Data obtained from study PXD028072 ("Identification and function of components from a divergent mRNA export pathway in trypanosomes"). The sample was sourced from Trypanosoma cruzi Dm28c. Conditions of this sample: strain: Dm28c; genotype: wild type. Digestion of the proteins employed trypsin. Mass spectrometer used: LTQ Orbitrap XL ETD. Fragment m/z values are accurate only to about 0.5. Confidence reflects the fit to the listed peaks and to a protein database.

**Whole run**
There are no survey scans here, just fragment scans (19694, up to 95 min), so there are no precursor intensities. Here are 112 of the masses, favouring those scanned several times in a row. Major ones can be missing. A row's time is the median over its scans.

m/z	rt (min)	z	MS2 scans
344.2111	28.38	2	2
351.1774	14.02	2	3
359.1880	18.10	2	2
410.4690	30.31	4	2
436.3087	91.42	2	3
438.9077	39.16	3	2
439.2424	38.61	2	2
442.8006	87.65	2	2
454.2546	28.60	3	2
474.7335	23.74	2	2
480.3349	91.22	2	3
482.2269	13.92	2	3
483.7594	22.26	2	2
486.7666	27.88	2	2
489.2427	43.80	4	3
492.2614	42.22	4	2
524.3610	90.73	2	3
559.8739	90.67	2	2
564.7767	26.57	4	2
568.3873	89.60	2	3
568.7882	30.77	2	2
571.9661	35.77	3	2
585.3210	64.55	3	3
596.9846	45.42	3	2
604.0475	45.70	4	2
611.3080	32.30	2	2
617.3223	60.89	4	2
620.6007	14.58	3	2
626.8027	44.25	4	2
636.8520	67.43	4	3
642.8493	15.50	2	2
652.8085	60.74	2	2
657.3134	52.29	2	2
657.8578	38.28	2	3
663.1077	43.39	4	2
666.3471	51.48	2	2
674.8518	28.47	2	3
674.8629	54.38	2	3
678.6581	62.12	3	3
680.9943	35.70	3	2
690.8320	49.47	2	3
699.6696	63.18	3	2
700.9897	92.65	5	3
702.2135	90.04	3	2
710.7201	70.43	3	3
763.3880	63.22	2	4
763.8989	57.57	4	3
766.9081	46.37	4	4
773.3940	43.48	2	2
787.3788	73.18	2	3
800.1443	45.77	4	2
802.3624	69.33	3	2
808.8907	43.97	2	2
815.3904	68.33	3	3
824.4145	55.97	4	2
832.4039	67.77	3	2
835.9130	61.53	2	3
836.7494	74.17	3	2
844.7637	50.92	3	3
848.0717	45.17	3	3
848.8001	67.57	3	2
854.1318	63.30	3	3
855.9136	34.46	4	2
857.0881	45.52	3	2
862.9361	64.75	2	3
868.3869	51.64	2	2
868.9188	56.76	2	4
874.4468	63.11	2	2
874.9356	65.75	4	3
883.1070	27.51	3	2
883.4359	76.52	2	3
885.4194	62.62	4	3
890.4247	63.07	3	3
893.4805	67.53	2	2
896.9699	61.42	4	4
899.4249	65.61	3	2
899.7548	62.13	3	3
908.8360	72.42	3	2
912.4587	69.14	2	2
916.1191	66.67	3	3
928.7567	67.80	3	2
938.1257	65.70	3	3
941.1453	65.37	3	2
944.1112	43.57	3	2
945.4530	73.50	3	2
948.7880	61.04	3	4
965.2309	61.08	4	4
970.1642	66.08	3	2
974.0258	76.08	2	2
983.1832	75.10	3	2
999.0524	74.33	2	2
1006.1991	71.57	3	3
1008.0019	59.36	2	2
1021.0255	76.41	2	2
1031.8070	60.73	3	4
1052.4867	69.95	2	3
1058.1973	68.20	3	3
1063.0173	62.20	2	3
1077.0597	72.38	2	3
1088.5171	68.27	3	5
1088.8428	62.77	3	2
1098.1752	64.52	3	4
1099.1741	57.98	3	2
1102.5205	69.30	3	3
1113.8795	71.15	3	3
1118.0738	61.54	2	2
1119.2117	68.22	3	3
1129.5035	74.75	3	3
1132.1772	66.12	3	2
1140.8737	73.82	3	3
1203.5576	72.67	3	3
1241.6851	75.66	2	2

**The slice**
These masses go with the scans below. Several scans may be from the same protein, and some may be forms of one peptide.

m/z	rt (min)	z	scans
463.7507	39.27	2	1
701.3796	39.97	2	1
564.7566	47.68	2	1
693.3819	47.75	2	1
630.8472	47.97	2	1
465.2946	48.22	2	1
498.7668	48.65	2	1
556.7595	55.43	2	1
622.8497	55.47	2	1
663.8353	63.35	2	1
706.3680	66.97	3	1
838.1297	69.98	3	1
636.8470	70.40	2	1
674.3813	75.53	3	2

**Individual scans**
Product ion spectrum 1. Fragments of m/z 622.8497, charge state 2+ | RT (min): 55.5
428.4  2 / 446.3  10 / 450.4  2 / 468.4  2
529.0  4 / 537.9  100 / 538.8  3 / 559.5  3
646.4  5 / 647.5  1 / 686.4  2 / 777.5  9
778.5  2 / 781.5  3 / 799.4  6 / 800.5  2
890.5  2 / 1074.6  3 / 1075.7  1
Peptide: GIPSIMSLPTTK
Assignment confidence: 0.99
Source protein: Flagellum-adhesion glycoprotein (TCDM_03244, V5BP43)
Labelled peaks: 446.3: y4+, 559.5: y5+ +L, 646.4: y6+ +S, 777.5: y7+ +M, 890.5: y8+ +I, 1074.6: y10+ +PS, 537.9: y10++, 468.4: b5+, 686.4: b7+ +MS, 799.4: b8+ +L, 529.0: y10-H2O++, 450.4: b5-H2O+, 781.5: b8-H2O+, 647.5: y6+ 13C, 778.5: y7+ 13C, 800.5: b8+ 13C, 1075.7: y10+ 13C

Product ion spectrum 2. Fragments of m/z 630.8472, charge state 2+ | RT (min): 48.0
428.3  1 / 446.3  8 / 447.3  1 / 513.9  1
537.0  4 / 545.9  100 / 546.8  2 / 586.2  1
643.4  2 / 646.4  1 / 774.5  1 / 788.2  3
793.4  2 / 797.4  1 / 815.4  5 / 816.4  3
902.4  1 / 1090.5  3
Against scan 1, the neutral mass is about 16.00 Da heavier. The peaks in common include scan 1's y4+. Shifted by that mass, divided by the ion's charge: scan 1's b8+ to 815.4, y7+ to 793.4, y10+ to 1090.5, y10++ to 545.9.
Peptide: GIPSIM[+15.9949]SLPTTK
Assignment confidence: 0.90
Source protein: Flagellum-adhesion glycoprotein (TCDM_03244, V5BP43)
Labelled peaks: 446.3: y4+, 793.4: y7+ +M[+15.9949]SL, 1090.5: y10+ +PSI, 545.9: y10++, 815.4: b8+, 537.0: y10-H2O++, 797.4: b8-H2O+, 447.3: y4+ 13C, 816.4: b8+ 13C

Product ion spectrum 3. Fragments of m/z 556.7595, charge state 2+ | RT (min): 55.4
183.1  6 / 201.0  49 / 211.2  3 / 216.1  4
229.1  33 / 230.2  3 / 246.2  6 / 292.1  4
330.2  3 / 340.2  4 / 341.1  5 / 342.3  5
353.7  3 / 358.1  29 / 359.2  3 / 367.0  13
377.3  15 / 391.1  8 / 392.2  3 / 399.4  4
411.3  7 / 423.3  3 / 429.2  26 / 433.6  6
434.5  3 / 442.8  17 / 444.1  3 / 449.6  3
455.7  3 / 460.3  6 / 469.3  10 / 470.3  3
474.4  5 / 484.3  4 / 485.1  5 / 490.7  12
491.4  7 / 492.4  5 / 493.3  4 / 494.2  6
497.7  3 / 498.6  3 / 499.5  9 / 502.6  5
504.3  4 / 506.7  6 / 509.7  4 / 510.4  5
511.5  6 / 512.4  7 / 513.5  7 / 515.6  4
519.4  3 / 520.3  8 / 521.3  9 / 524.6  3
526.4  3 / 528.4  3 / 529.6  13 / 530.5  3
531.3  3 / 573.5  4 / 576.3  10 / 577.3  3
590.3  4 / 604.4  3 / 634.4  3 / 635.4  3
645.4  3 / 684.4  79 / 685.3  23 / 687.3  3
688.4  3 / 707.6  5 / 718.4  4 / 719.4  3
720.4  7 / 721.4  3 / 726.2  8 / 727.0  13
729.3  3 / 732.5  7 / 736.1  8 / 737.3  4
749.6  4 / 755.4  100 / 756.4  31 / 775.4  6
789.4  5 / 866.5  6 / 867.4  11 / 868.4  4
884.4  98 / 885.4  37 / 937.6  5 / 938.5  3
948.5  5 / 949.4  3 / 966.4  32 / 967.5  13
Peptide: DLEAFC[+57.0215]MVK
Assignment confidence: 0.99
Source protein: Flagellum-adhesion glycoprotein (TCDM_03244, V5BP43)
Labelled peaks: 246.2: y2+ +VK, 377.3: y3+ +M, 684.4: y5+ +FC[+57.0215], 755.4: y6+ +A, 884.4: y7+ +E, 442.8: y7++, 499.5: y8++ +L, 229.1: b2+ +DL, 358.1: b3+ +E, 429.2: b4+ +A, 576.3: b5+ +F, 867.4: b7+ +C[+57.0215]M, 966.4: b8+ +V, 211.2: b2-H2O+, 340.2: b3-H2O+, 411.3: b4-H2O+, 718.4: b6-H2O+, 201.0: a2+, 330.2: a3+, 577.3: b5+ 13C, 685.3: y5+ 13C, 756.4: y6+ 13C, 868.4: b7+ 13C, 885.4: y7+ 13C, 967.5: b8+ 13C

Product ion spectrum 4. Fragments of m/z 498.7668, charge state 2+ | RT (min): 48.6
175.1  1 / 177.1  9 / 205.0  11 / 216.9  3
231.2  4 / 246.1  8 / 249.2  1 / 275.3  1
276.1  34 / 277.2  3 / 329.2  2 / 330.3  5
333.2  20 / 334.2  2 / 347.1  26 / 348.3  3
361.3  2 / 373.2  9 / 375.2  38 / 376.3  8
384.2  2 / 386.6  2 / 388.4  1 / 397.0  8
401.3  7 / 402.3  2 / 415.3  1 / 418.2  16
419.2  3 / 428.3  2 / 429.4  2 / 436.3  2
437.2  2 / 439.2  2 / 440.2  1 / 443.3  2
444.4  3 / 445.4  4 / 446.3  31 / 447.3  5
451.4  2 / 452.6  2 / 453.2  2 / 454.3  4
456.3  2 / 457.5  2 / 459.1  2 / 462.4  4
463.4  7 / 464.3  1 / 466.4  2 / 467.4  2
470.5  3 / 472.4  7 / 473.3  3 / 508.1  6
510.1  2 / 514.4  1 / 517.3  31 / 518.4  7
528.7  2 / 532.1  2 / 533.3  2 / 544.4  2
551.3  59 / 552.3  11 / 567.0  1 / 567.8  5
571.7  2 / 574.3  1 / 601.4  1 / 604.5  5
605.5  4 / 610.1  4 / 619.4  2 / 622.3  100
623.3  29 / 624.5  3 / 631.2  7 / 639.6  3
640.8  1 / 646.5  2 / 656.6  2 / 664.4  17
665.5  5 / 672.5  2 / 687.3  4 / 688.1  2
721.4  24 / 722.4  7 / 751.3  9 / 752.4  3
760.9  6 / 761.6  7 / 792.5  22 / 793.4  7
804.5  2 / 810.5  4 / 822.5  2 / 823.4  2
Peptide: GFAVAAFSAR
Assignment confidence: 0.99
Source protein: Flagellum-adhesion glycoprotein (TCDM_03244, V5BP43)
Labelled peaks: 246.1: y2+ +AR, 333.2: y3+ +S, 551.3: y5+ +AF, 622.3: y6+ +A, 721.4: y7+ +V, 792.5: y8+ +A, 205.0: b2+ +GF, 276.1: b3+ +A, 375.2: b4+ +V, 446.3: b5+ +A, 517.3: b6+ +A, 664.4: b7+ +F, 751.3: b8+ +S, 177.1: a2+, 347.1: a4+, 418.2: a5+, 376.3: b4+ 13C, 447.3: b5+ 13C, 518.4: b6+ 13C, 552.3: y5+ 13C, 623.3: y6+ 13C, 665.5: b7+ 13C, 722.4: y7+ 13C, 752.4: b8+ 13C, 793.4: y8+ 13C

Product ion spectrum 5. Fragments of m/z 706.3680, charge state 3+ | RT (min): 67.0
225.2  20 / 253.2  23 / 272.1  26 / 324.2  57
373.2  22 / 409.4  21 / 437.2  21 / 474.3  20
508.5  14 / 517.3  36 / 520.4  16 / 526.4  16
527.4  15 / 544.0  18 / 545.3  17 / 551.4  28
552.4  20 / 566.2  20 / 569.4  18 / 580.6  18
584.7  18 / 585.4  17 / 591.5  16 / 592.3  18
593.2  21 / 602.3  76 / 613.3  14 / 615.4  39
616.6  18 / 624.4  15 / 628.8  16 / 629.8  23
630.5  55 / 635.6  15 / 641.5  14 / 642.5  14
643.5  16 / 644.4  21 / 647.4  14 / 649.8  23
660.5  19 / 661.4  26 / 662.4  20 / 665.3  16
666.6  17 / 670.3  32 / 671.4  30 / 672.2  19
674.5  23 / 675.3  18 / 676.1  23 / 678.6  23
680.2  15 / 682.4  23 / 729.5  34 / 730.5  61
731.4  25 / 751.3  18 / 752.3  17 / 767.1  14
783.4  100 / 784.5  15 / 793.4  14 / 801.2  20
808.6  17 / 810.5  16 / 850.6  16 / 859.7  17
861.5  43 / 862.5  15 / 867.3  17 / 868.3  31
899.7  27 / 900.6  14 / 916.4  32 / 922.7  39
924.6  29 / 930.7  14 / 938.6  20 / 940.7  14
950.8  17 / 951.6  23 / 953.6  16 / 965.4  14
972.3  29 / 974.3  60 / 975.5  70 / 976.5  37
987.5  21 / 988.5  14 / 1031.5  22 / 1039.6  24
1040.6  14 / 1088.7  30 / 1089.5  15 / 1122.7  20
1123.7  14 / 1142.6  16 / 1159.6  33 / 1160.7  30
Peptide: AVVLEDGALYVADS[+27.9949]ANNLVR
Assignment confidence: 0.40
Source protein: Flagellum-adhesion glycoprotein (TCDM_03244, V5BP43), if the peptide is right
Labelled peaks: 615.4: y5+, 801.2: y7+ +S[+27.9949]A, 916.4: y8+ +D, 987.5: y9+ +A, 544.0: y10++ +V, 924.6: y17++, 974.3: y18++ +V, 1031.5: b10+, 922.7: b18++, 868.3: b9+ or y16++, 988.5: y9+ 13C

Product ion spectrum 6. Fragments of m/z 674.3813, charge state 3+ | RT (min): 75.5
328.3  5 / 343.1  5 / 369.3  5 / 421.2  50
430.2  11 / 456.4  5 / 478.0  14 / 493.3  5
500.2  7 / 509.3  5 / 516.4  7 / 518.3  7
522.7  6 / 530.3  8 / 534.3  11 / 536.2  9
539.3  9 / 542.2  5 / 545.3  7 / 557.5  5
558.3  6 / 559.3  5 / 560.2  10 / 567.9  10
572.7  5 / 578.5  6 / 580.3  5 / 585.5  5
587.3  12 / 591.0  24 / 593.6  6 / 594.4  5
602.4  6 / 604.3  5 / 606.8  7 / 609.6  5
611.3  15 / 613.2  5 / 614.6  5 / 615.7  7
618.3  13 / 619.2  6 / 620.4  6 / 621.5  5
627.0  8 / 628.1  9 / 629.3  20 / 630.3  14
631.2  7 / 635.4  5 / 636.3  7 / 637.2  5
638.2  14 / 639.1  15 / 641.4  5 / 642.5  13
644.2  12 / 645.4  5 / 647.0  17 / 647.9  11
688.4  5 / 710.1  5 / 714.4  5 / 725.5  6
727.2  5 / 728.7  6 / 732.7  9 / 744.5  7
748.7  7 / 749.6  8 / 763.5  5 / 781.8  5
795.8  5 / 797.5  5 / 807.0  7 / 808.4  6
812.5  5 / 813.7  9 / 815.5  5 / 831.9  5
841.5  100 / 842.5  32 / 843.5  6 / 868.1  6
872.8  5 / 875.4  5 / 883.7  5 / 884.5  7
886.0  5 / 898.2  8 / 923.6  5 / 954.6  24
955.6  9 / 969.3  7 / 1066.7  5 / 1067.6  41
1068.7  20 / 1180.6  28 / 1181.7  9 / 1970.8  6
Peptide: LIILDEADALLPDAQAALR
Assignment confidence: 0.99
Source protein: Replication factor C (TCDM_02172, V5BMW7)
Labelled peaks: 430.2: y4+, 558.3: y5+ +Q, 629.3: y6+ +A, 744.5: y7+ +D, 841.5: y8+ +P, 421.2: y8++, 898.2: y17++, 1180.6: b11+, 591.0: b11++, 639.1: b12++ +P, 732.7: b14++ +DA, 831.9: b16++ +QA, 611.3: y6-H2O+, 618.3: y12-H2O++, 478.0: y9++ or b9++, 534.3: y10++ or b10++, 1067.6: y10+ or b10+, 842.5: y8+ 13C, 1181.7: b11+ 13C

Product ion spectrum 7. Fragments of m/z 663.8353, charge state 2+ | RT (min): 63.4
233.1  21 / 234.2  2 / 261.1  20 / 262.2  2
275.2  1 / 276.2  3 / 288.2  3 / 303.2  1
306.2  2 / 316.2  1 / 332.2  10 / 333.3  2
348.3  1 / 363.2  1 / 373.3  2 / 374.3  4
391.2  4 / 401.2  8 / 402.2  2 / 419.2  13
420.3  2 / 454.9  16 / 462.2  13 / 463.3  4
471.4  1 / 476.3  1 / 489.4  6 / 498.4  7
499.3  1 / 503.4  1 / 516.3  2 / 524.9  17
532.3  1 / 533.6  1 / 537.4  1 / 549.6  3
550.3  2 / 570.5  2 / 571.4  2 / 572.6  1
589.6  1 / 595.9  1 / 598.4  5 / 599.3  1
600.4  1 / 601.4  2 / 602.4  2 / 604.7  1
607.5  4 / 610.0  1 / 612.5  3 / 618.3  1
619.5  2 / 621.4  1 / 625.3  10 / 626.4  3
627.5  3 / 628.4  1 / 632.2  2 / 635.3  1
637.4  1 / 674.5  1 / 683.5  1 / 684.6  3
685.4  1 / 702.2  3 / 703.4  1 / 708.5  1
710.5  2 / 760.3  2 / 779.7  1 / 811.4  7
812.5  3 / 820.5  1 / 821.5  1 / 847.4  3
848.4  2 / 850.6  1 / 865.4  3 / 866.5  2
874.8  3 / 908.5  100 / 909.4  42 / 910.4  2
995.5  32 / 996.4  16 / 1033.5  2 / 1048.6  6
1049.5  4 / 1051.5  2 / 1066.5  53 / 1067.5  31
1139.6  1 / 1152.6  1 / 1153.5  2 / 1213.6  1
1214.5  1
Peptide: LFASPWYWTR
Assignment confidence: 0.99
Source protein: Flagellum-adhesion glycoprotein (TCDM_03244, V5BP43)
Labelled peaks: 276.2: y2+ +TR, 462.2: y3+ +W, 625.3: y4+ +Y, 811.4: y5+ +W, 908.5: y6+ +P, 454.9: y6++, 995.5: y7+ +S, 1066.5: y8+ +A, 261.1: b2+ +LF, 332.2: b3+ +A, 419.2: b4+ +S, 516.3: b5+ +P, 865.4: b7+ +WY, 1051.5: b8+ +W, 1048.6: y8-H2O+, 524.9: y8-H2O++, 401.2: b4-H2O+, 847.4: b7-H2O+, 1033.5: b8-H2O+, 233.1: a2+, 391.2: a4+, 402.2: b4-H2O+ 13C, 420.3: b4+ 13C, 463.3: y3+ 13C, 626.4: y4+ 13C, 812.5: y5+ 13C, 848.4: b7-H2O+ 13C, 866.5: b7+ 13C, 909.4: y6+ 13C, 996.4: y7+ 13C, 1067.5: y8+ 13C

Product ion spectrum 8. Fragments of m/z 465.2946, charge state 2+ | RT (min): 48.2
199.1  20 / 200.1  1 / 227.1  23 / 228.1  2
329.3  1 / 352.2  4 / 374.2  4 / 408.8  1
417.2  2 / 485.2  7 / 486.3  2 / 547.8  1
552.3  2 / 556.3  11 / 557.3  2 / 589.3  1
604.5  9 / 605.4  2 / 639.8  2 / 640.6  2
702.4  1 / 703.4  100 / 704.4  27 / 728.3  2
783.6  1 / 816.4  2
Peptide: IIFAPIQK
Assignment confidence: 0.85
Close rivals: IIFAPLQK - 0.15
Source protein: Flagellum-adhesion glycoprotein (TCDM_03244, V5BP43)
Labelled peaks (first sequence): 485.2: y4+, 556.3: y5+ +A, 703.4: y6+ +F, 352.2: y6++, 227.1: b2+ +II, 374.2: b3+ +F, 199.1: a2+, 417.2: a4+, 486.3: y4+ 13C, 557.3: y5+ 13C, 704.4: y6+ 13C

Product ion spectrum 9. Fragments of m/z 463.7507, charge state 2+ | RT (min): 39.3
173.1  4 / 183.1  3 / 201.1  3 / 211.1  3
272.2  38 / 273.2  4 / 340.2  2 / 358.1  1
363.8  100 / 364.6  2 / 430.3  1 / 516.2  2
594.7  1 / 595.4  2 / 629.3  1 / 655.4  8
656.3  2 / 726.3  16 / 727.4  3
Peptide: SLPIEDPR
Assignment confidence: 0.99
Source protein: Flagellum-adhesion glycoprotein (TCDM_03244, V5BP43)
Labelled peaks: 272.2: y2+ +PR, 726.3: y6+, 363.8: y6++, 201.1: b2+ +SL, 655.4: b6+, 183.1: b2-H2O+, 173.1: a2+, 656.3: b6+ 13C, 727.4: y6+ 13C

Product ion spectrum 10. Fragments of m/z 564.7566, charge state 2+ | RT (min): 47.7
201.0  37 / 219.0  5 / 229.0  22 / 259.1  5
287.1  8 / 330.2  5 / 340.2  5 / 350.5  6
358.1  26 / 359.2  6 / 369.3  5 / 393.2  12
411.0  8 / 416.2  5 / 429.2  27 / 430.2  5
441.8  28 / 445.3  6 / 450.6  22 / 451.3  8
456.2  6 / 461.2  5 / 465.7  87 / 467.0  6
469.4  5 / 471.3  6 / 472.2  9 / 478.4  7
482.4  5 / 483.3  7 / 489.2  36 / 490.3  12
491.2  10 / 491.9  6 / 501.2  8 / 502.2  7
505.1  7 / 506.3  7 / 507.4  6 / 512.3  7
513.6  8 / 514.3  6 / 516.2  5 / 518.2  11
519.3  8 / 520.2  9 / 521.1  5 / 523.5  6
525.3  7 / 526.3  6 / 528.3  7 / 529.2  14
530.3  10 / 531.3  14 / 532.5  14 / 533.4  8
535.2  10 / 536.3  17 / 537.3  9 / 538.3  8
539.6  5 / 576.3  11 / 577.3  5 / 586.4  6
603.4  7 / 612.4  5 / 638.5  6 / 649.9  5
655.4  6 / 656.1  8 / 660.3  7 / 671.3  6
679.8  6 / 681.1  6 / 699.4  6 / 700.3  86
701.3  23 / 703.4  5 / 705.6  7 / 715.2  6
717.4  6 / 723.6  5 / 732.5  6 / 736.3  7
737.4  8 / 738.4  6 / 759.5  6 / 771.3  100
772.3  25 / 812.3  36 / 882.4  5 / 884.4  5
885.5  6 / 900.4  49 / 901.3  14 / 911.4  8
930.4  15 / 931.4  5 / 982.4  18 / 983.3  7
Compared with scan 3, this peptide measures about 15.99 Da heavier. Shared peaks include that scan's b2+, b3+, b4+ and b5+. Moved by the same mass: scan 3's b8+ to 982.4, y3+ to 393.2, y5+ to 700.3, y6+ to 771.3, y7+ to 900.4.
Peptide: DLEAFC[+57.0215]M[+15.9949]VK
Assignment confidence: 0.99
Source protein: Flagellum-adhesion glycoprotein (TCDM_03244, V5BP43)
Labelled peaks: 393.2: y3+ +M[+15.9949]VK, 700.3: y5+ +FC[+57.0215], 771.3: y6+ +A, 900.4: y7+ +E, 450.6: y7++, 229.0: b2+ +DL, 358.1: b3+ +E, 429.2: b4+ +A, 576.3: b5+ +F, 736.3: b6+ +C[+57.0215], 982.4: b8+ +M[+15.9949]V, 535.2: y4-H2O+, 882.4: y7-H2O+, 340.2: b3-H2O+, 201.0: a2+, 330.2: a3+, 359.2: b3+ 13C, 430.2: b4+ 13C, 577.3: b5+ 13C, 701.3: y5+ 13C, 772.3: y6+ 13C, 901.3: y7+ 13C, 983.3: b8+ 13C

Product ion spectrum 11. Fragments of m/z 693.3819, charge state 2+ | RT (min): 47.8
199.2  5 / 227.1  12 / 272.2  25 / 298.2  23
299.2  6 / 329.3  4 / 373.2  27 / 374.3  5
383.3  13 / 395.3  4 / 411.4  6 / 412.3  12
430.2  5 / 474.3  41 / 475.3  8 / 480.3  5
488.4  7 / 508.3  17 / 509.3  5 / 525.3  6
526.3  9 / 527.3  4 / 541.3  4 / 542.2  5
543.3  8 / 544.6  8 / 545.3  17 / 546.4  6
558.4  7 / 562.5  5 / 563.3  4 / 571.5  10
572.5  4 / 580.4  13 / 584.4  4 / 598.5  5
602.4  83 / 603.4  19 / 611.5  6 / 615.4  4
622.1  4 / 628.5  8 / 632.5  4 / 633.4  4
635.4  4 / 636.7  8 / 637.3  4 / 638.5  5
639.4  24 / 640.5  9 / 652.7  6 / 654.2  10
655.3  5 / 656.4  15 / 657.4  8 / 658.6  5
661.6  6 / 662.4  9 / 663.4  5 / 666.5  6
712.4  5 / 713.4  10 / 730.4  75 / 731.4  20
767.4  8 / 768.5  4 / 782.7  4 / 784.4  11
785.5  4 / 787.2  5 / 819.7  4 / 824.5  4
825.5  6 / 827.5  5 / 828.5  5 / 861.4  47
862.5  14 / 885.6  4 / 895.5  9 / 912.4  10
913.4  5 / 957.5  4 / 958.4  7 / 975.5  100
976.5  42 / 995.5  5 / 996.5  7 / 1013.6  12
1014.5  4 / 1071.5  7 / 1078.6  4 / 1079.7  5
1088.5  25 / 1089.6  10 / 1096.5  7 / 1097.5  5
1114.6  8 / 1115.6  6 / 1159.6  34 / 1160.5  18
Peptide: ILAINMQGATTPR
Assignment confidence: 0.99
Source protein: Flagellum-adhesion glycoprotein (TCDM_03244, V5BP43)
Labelled peaks: 272.2: y2+ +PR, 373.2: y3+ +T, 474.3: y4+ +T, 545.3: y5+ +A, 602.4: y6+ +G, 730.4: y7+ +Q, 861.4: y8+ +M, 975.5: y9+ +N, 1088.5: y10+ +I, 1159.6: y11+ +A, 580.4: y11++, 227.1: b2+ +IL, 298.2: b3+ +A, 411.4: b4+ +I, 525.3: b5+ +N, 656.4: b6+ +M, 784.4: b7+ +Q, 912.4: b9+ +GA, 1013.6: b10+ +T, 1114.6: b11+ +T, 712.4: y7-H2O+, 713.4: y7-NH3+, 957.5: y9-H2O+, 958.4: y9-NH3+, 571.5: y11-H2O++, 508.3: b5-NH3+, 639.4: b6-NH3+, 767.4: b7-NH3+, 824.5: b8-NH3+, 895.5: b9-NH3+, 995.5: b10-H2O+, 996.5: b10-NH3+, 199.2: a2+, 383.3: a4+, 374.3: y3+ 13C, 475.3: y4+ 13C, 509.3: b5-NH3+ 13C, 546.4: y5+ 13C, 603.4: y6+ 13C, 640.5: b6-NH3+ 13C, 657.4: b6+ 13C, 731.4: y7+ 13C, 768.5: b7-NH3+ 13C, 785.5: b7+ 13C, 862.5: y8+ 13C, 913.4: b9+ 13C, 976.5: y9+ 13C, 1014.5: b10+ 13C, 1089.6: y10+ 13C, 1115.6: b11+ 13C, 1160.5: y11+ 13C

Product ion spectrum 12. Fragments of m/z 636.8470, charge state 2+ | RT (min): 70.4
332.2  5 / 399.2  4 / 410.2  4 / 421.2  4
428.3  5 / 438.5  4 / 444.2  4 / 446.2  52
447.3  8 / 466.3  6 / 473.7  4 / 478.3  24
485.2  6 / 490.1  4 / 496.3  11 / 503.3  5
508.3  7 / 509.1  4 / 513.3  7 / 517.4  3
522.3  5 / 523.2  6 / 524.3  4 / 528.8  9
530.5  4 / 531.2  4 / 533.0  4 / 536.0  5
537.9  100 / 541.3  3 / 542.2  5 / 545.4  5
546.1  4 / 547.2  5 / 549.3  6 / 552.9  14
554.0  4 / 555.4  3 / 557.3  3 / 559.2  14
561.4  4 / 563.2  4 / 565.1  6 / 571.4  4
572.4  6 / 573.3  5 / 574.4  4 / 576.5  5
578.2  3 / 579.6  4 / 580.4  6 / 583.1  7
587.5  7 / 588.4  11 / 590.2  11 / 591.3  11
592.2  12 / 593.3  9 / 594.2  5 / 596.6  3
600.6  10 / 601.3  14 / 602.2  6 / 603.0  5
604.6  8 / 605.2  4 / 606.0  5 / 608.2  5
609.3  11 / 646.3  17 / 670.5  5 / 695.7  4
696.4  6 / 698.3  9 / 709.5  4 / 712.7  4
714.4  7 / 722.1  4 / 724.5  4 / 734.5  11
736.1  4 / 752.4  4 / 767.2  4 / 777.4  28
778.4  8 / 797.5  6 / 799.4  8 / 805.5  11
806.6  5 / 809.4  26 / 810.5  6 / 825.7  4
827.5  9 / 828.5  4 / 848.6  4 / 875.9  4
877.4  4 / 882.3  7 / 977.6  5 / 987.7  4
Compared with scan 1, this peptide measures about 27.99 Da heavier. Shared peaks include scan 1's y4+, y5+, y6+, y7+ and y10++. Shifted by that mass: scan 1's b5+ to 496.3, b8+ to 827.5.
Peptide: [+27.9949]-GIPSIMSLPTTK
Assignment confidence: 0.80
Source protein: Flagellum-adhesion glycoprotein (TCDM_03244, V5BP43), if the peptide is right
Labelled peaks: 446.2: y4+, 559.2: y5+ +L, 646.3: y6+ +S, 777.4: y7+ +M, 977.6: y9+ +SI, 537.9: y10++ +P, 496.3: b5+, 827.5: b8+ +MSL, 541.3: y5-H2O+, 528.8: y10-H2O++, 478.3: b5-H2O+, 609.3: b6-H2O+, 809.4: b8-H2O+, 447.3: y4+ 13C, 778.4: y7+ 13C, 810.5: b8-H2O+ 13C, 828.5: b8+ 13C

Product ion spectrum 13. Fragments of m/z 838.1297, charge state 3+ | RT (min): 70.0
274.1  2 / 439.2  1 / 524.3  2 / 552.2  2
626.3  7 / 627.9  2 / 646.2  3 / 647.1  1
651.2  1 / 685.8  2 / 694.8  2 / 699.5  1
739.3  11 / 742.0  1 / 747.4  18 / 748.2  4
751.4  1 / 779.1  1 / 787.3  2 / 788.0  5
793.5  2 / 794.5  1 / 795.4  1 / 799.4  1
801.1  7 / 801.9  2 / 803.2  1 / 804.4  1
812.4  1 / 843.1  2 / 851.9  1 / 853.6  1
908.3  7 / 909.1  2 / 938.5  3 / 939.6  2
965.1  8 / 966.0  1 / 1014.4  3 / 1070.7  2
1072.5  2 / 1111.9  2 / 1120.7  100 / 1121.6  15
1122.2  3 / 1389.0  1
Peptide: IC[+57.0215]PDVLLQWPHGPIVSLVNINK
Assignment confidence: 0.90
Source protein: Flagellum-adhesion glycoprotein (TCDM_03244, V5BP43)
Labelled peaks: 646.2: y12++, 694.8: y13++ +P, 908.3: y16++ +LQW, 1014.4: y18++ +VL, 747.4: y20+++ +PD, 274.1: b2+ +IC[+57.0215]

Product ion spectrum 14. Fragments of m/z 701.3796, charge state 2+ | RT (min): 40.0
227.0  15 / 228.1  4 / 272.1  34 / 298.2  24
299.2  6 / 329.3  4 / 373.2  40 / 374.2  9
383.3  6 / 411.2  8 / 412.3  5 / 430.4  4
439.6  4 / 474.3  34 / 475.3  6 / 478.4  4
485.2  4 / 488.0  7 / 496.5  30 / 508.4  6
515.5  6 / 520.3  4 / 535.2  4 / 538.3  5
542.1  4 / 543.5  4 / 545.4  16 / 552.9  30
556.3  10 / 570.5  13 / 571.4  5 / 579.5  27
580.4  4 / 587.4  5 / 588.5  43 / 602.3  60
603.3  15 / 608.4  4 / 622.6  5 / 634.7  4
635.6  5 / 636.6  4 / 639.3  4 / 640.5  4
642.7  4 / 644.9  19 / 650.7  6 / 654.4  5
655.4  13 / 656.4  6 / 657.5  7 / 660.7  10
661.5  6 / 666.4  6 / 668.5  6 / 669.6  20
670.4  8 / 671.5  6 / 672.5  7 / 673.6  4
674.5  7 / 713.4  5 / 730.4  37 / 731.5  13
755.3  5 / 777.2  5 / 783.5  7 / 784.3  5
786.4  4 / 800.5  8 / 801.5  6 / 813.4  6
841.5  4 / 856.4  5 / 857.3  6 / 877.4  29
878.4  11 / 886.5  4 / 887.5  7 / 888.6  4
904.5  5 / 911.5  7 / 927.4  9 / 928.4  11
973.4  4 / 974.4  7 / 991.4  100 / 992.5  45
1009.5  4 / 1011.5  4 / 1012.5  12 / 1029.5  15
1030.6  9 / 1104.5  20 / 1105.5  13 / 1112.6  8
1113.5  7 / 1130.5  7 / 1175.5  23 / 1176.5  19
Against scan 11, the neutral mass is about 16.00 Da heavier. Recurring here: scan 11's b3+, b4+, y2+, y3+, y4+, y5+, y6+ and y7+. Shifted by that mass: scan 11's b6+ to 672.5, b7+ to 800.5, b9+ to 928.4, b10+ to 1029.5, b11+ to 1130.5.
Peptide: ILAINM[+15.9949]QGATTPR
Assignment confidence: 0.99
Source protein: Flagellum-adhesion glycoprotein (TCDM_03244, V5BP43)
Labelled peaks: 272.1: y2+ +PR, 373.2: y3+ +T, 474.3: y4+ +T, 545.4: y5+ +A, 602.3: y6+ +G, 730.4: y7+ +Q, 877.4: y8+ +M[+15.9949], 991.4: y9+ +N, 496.5: y9++, 1104.5: y10+ +I, 552.9: y10++, 1175.5: y11+ +A, 588.5: y11++, 644.9: y12++ +L, 227.0: b2+ +IL, 298.2: b3+ +A, 411.2: b4+ +I, 672.5: b6+ +NM[+15.9949], 800.5: b7+ +Q, 857.3: b8+ +G, 928.4: b9+ +A, 1029.5: b10+ +T, 1130.5: b11+ +T, 973.4: y9-H2O+, 974.4: y9-NH3+, 508.4: b5-NH3+, 654.4: b6-H2O+, 655.4: b6-NH3+, 911.5: b9-NH3+, 1011.5: b10-H2O+, 1012.5: b10-NH3+, 1112.6: b11-H2O+, 383.3: a4+, 374.2: y3+ 13C, 475.3: y4+ 13C, 603.3: y6+ 13C, 656.4: b6-NH3+ 13C, 731.5: y7+ 13C, 878.4: y8+ 13C, 992.5: y9+ 13C, 1030.6: b10+ 13C, 1105.5: y10+ 13C, 1176.5: y11+ 13C

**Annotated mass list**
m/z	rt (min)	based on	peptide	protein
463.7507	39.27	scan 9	SLPIEDPR	Flagellum-adhesion glycoprotein (V5BP43)
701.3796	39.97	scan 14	ILAINM[+15.9949]QGATTPR	Flagellum-adhesion glycoprotein (V5BP43)
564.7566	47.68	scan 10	DLEAFC[+57.0215]M[+15.9949]VK	Flagellum-adhesion glycoprotein (V5BP43)
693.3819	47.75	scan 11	ILAINMQGATTPR	Flagellum-adhesion glycoprotein (V5BP43)
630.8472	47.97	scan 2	GIPSIM[+15.9949]SLPTTK	Flagellum-adhesion glycoprotein (V5BP43)
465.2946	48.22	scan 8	IIFAPIQK	Flagellum-adhesion glycoprotein (V5BP43)
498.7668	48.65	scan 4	GFAVAAFSAR	Flagellum-adhesion glycoprotein (V5BP43)
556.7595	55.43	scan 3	DLEAFC[+57.0215]MVK	Flagellum-adhesion glycoprotein (V5BP43)
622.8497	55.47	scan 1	GIPSIMSLPTTK	Flagellum-adhesion glycoprotein (V5BP43)
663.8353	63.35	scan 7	LFASPWYWTR	Flagellum-adhesion glycoprotein (V5BP43)
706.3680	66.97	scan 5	AVVLEDGALYVADS[+27.9949]ANNLVR (only a guess)	Flagellum-adhesion glycoprotein (V5BP43), if the peptide is right
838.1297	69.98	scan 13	IC[+57.0215]PDVLLQWPHGPIVSLVNINK	Flagellum-adhesion glycoprotein (V5BP43)
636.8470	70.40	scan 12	[+27.9949]-GIPSIMSLPTTK (uncertain)	Flagellum-adhesion glycoprotein (V5BP43), if the peptide is right
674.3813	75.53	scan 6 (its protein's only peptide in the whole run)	LIILDEADALLPDAQAALR	Replication factor C (V5BMW7) (rests on one peptide)

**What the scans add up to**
- Scans 1, 2, 3, 4, 7, 8, 9, 10, 11, 13 and 14: 8 peptides of Flagellum-adhesion glycoprotein (TCDM_03244, V5BP43). These scans cover residues 193-200, 234-246, 280-291, 299-320, 388-405, 481-490 and 504-512 of its 578 residues. Scans 5 and 12 may belong here too.